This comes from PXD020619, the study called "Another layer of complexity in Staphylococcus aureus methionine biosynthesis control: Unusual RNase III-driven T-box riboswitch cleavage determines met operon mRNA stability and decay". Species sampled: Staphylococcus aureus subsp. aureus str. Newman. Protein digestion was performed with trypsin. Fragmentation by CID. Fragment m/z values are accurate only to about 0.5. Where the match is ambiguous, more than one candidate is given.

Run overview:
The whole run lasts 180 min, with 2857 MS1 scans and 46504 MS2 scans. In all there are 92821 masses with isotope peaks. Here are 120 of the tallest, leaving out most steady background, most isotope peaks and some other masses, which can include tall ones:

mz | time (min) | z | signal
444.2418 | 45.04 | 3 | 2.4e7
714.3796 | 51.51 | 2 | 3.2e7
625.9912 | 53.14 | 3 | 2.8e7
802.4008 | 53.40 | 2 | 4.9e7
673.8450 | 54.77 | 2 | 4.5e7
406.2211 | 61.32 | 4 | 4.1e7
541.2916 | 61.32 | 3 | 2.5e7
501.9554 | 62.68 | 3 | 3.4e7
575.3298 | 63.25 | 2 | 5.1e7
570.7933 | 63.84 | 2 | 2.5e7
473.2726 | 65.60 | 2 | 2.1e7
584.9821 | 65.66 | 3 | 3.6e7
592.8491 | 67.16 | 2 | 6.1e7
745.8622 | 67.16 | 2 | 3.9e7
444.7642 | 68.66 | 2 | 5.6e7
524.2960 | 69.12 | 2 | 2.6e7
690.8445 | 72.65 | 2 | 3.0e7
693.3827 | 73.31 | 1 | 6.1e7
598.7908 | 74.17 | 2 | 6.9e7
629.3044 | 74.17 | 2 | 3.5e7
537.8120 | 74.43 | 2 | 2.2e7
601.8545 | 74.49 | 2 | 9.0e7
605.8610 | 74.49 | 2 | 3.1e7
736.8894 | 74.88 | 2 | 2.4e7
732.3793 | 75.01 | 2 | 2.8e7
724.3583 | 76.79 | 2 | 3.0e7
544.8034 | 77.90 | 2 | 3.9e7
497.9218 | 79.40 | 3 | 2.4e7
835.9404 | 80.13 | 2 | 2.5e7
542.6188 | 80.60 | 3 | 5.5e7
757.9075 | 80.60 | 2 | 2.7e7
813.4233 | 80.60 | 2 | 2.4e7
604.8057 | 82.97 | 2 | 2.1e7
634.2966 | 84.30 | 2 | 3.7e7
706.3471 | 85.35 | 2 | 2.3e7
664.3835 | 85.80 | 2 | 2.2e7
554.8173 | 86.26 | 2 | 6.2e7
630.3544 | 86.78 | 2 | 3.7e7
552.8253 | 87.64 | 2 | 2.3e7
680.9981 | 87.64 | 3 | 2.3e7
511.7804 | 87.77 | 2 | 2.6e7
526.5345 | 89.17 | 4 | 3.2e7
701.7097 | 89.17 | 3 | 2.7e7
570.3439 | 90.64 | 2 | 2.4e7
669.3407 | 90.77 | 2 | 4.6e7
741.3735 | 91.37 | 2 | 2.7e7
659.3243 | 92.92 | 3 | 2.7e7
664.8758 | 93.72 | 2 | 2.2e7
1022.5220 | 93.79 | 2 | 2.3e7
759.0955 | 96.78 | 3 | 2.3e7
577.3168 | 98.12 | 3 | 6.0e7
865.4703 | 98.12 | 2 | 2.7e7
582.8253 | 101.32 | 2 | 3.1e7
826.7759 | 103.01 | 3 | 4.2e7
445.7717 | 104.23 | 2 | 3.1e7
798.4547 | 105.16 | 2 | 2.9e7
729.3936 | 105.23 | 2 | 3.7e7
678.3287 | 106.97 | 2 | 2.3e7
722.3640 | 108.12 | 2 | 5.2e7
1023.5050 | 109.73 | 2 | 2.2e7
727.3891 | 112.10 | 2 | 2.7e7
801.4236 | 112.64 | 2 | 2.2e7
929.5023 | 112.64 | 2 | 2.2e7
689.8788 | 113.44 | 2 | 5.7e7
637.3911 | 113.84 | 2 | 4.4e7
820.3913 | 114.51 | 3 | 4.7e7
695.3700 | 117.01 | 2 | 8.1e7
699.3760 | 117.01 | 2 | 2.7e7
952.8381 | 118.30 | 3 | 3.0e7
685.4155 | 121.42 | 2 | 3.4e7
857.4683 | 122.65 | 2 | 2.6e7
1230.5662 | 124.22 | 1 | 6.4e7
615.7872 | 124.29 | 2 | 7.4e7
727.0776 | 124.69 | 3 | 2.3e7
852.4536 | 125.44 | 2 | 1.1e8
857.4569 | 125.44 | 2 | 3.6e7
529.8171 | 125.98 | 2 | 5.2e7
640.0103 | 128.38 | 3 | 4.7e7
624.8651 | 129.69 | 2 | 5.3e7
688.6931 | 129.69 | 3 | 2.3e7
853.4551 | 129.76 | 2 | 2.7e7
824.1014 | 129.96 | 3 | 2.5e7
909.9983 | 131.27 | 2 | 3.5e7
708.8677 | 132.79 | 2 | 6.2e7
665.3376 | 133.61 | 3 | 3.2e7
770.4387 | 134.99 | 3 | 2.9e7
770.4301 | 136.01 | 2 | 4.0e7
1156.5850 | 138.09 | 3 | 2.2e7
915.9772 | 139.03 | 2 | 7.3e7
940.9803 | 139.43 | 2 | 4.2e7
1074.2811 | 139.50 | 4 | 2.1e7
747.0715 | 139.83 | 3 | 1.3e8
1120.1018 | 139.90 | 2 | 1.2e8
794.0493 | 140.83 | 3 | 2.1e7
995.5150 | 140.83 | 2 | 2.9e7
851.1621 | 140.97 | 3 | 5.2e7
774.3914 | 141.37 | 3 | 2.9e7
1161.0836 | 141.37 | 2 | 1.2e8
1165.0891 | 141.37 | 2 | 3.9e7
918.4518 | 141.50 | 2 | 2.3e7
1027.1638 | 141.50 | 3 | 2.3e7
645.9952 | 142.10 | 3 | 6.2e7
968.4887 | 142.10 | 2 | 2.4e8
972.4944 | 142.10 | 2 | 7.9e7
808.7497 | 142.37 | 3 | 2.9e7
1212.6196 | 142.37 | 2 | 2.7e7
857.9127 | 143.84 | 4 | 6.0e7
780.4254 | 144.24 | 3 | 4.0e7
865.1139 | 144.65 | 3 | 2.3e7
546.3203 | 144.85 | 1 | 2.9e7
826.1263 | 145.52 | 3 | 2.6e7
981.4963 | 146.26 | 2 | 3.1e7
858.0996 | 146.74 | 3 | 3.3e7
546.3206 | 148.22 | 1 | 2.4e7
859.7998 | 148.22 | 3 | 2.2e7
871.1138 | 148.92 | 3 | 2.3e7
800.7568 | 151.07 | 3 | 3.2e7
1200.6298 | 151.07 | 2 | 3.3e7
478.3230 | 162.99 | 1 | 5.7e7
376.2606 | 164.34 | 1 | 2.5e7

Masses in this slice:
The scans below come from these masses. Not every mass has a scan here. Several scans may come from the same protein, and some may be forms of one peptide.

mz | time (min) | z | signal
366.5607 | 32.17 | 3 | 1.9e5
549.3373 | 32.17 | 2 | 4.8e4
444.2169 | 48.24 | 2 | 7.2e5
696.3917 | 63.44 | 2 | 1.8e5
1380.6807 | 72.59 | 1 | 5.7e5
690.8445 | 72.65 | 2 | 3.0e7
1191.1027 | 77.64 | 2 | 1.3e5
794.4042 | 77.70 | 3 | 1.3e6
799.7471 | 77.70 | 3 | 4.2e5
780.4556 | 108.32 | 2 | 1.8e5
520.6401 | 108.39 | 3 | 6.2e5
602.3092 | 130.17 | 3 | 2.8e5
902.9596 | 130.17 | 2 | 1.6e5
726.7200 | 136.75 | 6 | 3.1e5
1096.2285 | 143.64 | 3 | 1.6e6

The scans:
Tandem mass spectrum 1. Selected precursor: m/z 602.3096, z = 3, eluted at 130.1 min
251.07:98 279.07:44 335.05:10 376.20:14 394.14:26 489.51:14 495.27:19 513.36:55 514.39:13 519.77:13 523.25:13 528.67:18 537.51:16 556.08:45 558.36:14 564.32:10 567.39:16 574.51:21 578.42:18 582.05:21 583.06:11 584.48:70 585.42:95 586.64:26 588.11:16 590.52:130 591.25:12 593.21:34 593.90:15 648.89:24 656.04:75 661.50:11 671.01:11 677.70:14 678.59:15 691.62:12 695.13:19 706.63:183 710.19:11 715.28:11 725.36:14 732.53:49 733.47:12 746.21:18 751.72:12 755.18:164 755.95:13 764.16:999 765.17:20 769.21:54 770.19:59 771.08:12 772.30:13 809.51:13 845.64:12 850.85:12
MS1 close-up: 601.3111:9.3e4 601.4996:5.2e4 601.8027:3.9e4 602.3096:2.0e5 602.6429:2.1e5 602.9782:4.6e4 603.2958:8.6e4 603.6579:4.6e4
Best candidate: DYDTTVHQLFPDLIK [confident]
Source protein: Aerobactin biosynthesis IucA/IucC family protein (NWMN_2082, A0A0H3K9S8)
Interpreted peaks: 585.42 (y5+) | 732.53 (y6+) | 556.08 (y9++) | 656.04 (y11++) | 706.63 (y12++) | 764.16 (y13++) | 279.07 (b2+) | 394.14 (b3+) | 755.18 (y13-H2O++) | 251.07 (a2+) | 733.47 (y6+ M+1)

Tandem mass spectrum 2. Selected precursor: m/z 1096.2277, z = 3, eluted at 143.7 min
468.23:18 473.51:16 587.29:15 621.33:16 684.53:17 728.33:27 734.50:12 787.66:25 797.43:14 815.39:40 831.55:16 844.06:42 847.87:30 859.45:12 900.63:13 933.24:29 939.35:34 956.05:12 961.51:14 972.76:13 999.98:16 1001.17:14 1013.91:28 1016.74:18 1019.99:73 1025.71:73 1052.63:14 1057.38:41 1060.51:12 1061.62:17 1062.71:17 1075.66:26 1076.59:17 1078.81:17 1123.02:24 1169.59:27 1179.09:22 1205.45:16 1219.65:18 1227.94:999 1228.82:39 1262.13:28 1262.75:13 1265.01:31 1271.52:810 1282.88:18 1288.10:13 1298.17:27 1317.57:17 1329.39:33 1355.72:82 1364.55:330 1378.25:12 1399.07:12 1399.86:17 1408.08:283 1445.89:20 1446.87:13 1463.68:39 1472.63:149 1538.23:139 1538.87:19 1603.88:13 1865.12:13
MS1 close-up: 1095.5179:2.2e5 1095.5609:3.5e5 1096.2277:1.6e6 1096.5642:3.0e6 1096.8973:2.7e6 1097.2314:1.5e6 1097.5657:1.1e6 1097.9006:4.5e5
Best candidate: IVMESWSPLMNAQILNDETIKDIAQELGK [confident]
Source protein: Oxidoreductase (NWMN_1678, A0A0H3KH77)
Interpreted peaks: 787.66 (y14++) | 844.06 (y15++) | 1057.38 (y19++) | 1123.02 (y20++) | 1179.09 (y21++) | 1227.94 (y22++) | 1271.52 (y23++) | 847.87 (y23+++) | 1364.55 (y24++) | 1408.08 (y25++) | 1472.63 (y26++) | 1538.23 (y27++) | 1265.01 (b22++) | 1262.13 (y23-H2O++) | 728.33 (b6-H2O+) | 815.39 (b7-H2O+)

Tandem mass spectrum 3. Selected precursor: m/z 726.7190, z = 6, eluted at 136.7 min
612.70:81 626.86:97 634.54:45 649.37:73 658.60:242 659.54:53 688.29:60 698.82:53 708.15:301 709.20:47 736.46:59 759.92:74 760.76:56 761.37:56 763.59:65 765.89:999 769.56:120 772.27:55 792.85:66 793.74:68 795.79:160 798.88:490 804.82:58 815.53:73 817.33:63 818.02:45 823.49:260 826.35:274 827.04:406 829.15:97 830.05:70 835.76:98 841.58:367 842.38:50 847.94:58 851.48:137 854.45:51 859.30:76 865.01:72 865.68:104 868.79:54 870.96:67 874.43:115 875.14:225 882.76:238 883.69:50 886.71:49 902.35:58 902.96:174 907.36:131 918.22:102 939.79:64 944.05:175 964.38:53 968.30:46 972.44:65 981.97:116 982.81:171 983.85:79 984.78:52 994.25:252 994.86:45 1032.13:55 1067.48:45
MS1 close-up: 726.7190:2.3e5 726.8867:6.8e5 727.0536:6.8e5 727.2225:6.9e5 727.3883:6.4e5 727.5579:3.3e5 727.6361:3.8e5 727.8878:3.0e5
Best candidate: NIGVSNFEPEHLEALLAQVSIKPVINQVEYHPYLTQHK [fairly confident]
Source protein: Oxidoreductase (NWMN_1678, A0A0H3KH77)
Interpreted peaks: 658.60 (y10++) | 708.15 (y11++) | 829.15 (y13++) | 765.89 (y19+++) | 798.88 (y20+++) | 841.58 (y21+++) | 612.70 (b11++) | 769.56 (b14++) | 882.76 (b16++) | 918.22 (b17++) | 981.97 (b18++)

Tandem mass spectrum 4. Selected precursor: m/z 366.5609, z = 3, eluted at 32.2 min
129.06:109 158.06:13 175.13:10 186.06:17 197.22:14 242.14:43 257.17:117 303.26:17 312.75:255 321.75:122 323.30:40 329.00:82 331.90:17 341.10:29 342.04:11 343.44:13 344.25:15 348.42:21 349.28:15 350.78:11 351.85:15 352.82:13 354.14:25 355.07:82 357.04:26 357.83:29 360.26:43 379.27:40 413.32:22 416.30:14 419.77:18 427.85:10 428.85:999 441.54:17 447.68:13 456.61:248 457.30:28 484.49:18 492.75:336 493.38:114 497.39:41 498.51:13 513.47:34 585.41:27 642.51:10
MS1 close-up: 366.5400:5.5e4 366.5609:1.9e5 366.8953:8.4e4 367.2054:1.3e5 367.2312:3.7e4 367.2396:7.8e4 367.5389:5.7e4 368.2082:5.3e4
Best candidate: IKVDEPLKR [confident]
Source protein: UDP-N-acetylenolpyruvoylglucosamine reductase (murB, A6QF47)
Interpreted peaks: 513.47 (y4+) | 257.17 (y4++) | 321.75 (y5++) | 379.27 (y6++) | 428.85 (y7++) | 492.75 (y8++) | 329.00 (y8+++) | 242.14 (b2+) | 585.41 (b5+) | 312.75 (y5-H2O++)

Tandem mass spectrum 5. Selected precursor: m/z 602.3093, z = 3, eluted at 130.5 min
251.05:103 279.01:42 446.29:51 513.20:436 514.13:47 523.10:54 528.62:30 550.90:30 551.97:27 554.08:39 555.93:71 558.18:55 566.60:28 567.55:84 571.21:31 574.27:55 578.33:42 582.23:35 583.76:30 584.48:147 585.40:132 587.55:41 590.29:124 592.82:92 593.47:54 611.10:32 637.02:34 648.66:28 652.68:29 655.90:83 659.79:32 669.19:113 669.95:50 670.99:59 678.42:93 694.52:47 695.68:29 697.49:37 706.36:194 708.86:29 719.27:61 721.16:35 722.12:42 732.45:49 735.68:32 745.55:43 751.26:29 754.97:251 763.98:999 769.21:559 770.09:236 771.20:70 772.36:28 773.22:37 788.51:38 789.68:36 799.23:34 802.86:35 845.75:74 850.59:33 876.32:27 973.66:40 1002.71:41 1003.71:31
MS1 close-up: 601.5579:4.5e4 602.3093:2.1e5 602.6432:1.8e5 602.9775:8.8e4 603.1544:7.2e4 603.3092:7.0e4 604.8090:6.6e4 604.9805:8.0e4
Same precursor as scan 1 and at about the same time. Shared peaks include scan 1's b2+, y6+, y9++, y11++, y12++ and y13++.
Best candidate: DYDTTVHQLFPDLIK [confident]
Source protein: Aerobactin biosynthesis IucA/IucC family protein (NWMN_2082, A0A0H3K9S8)
Interpreted peaks: 732.45 (y6+) | 973.66 (y8+) | 555.93 (y9++) | 655.90 (y11++) | 706.36 (y12++) | 763.98 (y13++) | 279.01 (b2+) | 754.97 (y13-H2O++) | 251.05 (a2+)

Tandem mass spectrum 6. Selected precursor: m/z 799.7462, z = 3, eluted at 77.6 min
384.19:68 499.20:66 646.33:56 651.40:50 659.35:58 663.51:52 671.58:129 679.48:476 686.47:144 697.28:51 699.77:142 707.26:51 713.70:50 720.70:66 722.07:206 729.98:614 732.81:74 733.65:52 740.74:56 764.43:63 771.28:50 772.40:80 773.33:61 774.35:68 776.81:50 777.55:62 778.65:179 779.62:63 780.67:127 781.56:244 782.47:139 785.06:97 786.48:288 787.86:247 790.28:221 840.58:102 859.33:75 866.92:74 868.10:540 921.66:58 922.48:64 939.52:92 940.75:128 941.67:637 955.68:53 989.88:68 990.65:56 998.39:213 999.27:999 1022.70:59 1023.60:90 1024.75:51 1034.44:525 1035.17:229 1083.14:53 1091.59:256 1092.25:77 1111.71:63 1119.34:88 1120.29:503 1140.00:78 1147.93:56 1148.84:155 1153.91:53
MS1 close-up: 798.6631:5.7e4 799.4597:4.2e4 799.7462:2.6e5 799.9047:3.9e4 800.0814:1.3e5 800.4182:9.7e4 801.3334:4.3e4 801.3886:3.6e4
Best candidate: TGGNADFYITPTK(+8)NEEVQAVVK(+8) [confident]
Source protein: UDP-N-acetylenolpyruvoylglucosamine reductase (murB, A6QF47)
Interpreted peaks: 651.40 (y6+) | 780.67 (y7+) | 1023.60 (y9+) | 679.48 (y12++) | 729.98 (y13++) | 786.48 (y14++) | 868.10 (y15++) | 941.67 (y16++) | 999.27 (y17++) | 1034.44 (y18++) | 1091.59 (y19++) | 1120.29 (y20++) | 1148.84 (y21++) | 939.52 (b9+) | 384.19 (b5-NH3+) | 499.20 (b6-NH3+) | 646.33 (b7-NH3+) | 922.48 (b9-NH3+) | 1024.75 (y9+ M+1)

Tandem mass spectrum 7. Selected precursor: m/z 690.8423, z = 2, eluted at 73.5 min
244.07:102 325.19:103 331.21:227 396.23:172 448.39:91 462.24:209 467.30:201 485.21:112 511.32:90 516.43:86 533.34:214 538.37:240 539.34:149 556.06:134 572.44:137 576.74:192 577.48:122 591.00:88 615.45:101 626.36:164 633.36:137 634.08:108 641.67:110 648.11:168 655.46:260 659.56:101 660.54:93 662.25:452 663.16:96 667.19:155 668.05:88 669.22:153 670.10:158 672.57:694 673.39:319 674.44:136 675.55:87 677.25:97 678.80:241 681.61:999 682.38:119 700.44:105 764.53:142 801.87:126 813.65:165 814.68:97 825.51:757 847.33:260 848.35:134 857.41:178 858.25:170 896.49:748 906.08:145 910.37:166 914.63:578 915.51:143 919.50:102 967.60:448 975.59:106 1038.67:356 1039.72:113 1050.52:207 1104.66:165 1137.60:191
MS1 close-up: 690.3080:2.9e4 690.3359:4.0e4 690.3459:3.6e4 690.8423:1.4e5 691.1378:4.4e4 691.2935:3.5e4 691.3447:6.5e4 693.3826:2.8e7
Best candidate: ENVAAAYEASLSR [confident]
Source protein: Oxidoreductase (NWMN_1678, A0A0H3KH77)
Interpreted peaks: 462.24 (y4+) | 533.34 (y5+) | 662.25 (y6+) | 825.51 (y7+) | 896.49 (y8+) | 967.60 (y9+) | 1038.67 (y10+) | 1137.60 (y11+) | 626.36 (y12++) | 244.07 (b2+) | 485.21 (b5+) | 919.50 (b9+) | 325.19 (b3-H2O+) | 396.23 (b4-H2O+) | 467.30 (b5-H2O+) | 538.37 (b6-H2O+) | 681.61 (p-H2O++) | 663.16 (y6+ M+1) | 1039.72 (y10+ M+1)

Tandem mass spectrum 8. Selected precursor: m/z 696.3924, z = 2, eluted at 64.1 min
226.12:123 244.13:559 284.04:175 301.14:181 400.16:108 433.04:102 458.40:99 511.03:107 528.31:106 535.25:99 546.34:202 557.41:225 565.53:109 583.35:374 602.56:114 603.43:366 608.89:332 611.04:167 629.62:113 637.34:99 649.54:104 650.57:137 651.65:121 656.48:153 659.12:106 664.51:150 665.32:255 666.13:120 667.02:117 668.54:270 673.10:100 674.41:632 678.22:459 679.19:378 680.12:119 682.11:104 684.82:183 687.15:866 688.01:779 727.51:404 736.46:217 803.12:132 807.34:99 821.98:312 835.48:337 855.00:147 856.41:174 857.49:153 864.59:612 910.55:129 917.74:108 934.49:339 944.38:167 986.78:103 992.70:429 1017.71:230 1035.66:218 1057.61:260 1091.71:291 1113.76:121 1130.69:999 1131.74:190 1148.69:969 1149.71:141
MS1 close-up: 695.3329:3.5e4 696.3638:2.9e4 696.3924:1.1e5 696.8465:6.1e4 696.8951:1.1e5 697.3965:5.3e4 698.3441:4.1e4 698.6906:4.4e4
Best candidate: WNVQHAVVTIPK [confident]
Source protein: Oxidoreductase (NWMN_1678, A0A0H3KH77)
Interpreted peaks: 244.13 (y2+) | 458.40 (y4+) | 557.41 (y5+) | 656.48 (y6+) | 727.51 (y7+) | 864.59 (y8+) | 433.04 (y8++) | 992.70 (y9+) | 1091.71 (y10+) | 546.34 (y10++) | 603.43 (y11++) | 301.14 (b2+) | 400.16 (b3+) | 528.31 (b4+) | 665.32 (b5+) | 736.46 (b6+) | 835.48 (b7+) | 934.49 (b8+) | 1035.66 (b9+) | 1148.69 (b10+) | 226.12 (y2-H2O+) | 1130.69 (b10-H2O+) | 637.34 (a5+) | 687.15 (p-H2O++) | 666.13 (b5+ M+1) | 1131.74 (b10-H2O+ M+1) | 1149.71 (b10+ M+1)

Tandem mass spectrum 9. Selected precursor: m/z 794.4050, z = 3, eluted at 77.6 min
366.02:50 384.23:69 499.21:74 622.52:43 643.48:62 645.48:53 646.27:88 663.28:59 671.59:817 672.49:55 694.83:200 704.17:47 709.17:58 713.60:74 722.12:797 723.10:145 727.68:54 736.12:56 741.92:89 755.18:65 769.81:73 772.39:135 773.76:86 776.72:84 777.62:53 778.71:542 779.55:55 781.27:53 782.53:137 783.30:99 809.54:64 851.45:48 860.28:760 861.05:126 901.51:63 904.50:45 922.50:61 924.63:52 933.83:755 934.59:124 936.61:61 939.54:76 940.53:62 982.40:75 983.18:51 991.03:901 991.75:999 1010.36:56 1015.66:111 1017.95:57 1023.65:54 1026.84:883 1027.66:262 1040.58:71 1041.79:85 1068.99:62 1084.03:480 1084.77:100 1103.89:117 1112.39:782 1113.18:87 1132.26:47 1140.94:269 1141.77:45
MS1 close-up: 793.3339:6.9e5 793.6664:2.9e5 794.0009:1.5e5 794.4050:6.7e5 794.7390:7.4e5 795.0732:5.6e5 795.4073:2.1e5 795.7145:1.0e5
Compared with scan 6, the neutral mass is about 16.02 Da lighter. Recurring here: scan 6's b9+. Shifted by that mass, divided by the ion's charge: scan 6's y12++ to 671.59, y13++ to 722.12, y14++ to 778.71, y15++ to 860.28, y16++ to 933.83.
Best candidate: TGGNADFYITPTKNEEVQAVVK [confident]
Source protein: UDP-N-acetylenolpyruvoylglucosamine reductase (murB, A6QF47)
Interpreted peaks: 643.48 (y6+) | 772.39 (y7+) | 901.51 (y8+) | 1015.66 (y9+) | 671.59 (y12++) | 722.12 (y13++) | 778.71 (y14++) | 860.28 (y15++) | 933.83 (y16++) | 991.03 (y17++) | 1026.84 (y18++) | 1084.03 (y19++) | 1112.39 (y20++) | 741.92 (y20+++) | 1140.94 (y21++) | 663.28 (b7+) | 939.54 (b9+) | 1040.58 (b10+) | 384.23 (b5-NH3+) | 646.27 (b7-NH3+)

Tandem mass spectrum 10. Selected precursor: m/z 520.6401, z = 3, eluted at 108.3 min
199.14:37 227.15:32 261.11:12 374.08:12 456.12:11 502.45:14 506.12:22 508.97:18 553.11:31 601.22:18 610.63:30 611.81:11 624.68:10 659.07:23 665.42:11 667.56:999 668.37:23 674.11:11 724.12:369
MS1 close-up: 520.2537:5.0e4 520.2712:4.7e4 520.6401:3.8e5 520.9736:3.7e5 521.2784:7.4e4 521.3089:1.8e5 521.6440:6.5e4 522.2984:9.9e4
Best candidate: ILNDILEKDVIFK [fairly confident]
Source protein: Aerobactin biosynthesis IucA/IucC family protein (NWMN_2082, A0A0H3K9S8)
Interpreted peaks: 506.12 (y4+) | 553.11 (y9++) | 610.63 (y10++) | 667.56 (y11++) | 724.12 (y12++) | 227.15 (b2+) | 199.14 (a2+)

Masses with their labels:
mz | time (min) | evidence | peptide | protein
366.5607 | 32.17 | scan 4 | IKVDEPLKR | murB
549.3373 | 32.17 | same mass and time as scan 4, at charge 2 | IKVDEPLKR | murB
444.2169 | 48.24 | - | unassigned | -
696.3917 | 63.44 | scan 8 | WNVQHAVVTIPK | Oxidoreductase (A0A0H3KH77)
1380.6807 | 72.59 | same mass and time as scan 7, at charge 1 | ENVAAAYEASLSR | Oxidoreductase (A0A0H3KH77)
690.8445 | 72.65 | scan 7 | ENVAAAYEASLSR | Oxidoreductase (A0A0H3KH77)
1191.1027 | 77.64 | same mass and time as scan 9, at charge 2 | TGGNADFYITPTKNEEVQAVVK | murB
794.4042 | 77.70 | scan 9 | TGGNADFYITPTKNEEVQAVVK | murB
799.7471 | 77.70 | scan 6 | TGGNADFYITPTK(+8)NEEVQAVVK(+8) | murB
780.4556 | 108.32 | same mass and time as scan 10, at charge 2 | ILNDILEKDVIFK | Aerobactin biosynthesis IucA/IucC family protein (A0A0H3K9S8)
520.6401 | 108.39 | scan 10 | ILNDILEKDVIFK | Aerobactin biosynthesis IucA/IucC family protein (A0A0H3K9S8)
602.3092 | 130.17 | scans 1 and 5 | DYDTTVHQLFPDLIK | Aerobactin biosynthesis IucA/IucC family protein (A0A0H3K9S8)
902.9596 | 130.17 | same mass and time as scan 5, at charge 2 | DYDTTVHQLFPDLIK | Aerobactin biosynthesis IucA/IucC family protein (A0A0H3K9S8)
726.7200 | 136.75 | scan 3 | NIGVSNFEPEHLEALLAQVSIKPVINQVEYHPYLTQHK | Oxidoreductase (A0A0H3KH77)
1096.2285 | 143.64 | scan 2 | IVMESWSPLMNAQILNDETIKDIAQELGK | Oxidoreductase (A0A0H3KH77)

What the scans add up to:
- Scans 1, 5 and 10: 2 peptides of Aerobactin biosynthesis IucA/IucC family protein (NWMN_2082, A0A0H3K9S8). These scans cover residues 253-267 and 367-379 of its 658 residues.
- Scans 2, 3, 7 and 8: 4 peptides of Oxidoreductase (NWMN_1678, A0A0H3KH77). These scans cover residues 87-99, 138-175, 185-213 and 222-233 of its 277 residues.
- Scans 4, 6 and 9: 2 peptides of UDP-N-acetylenolpyruvoylglucosamine reductase (murB, A6QF47). These scans cover residues 19-27 and 33-54 of its 307 residues.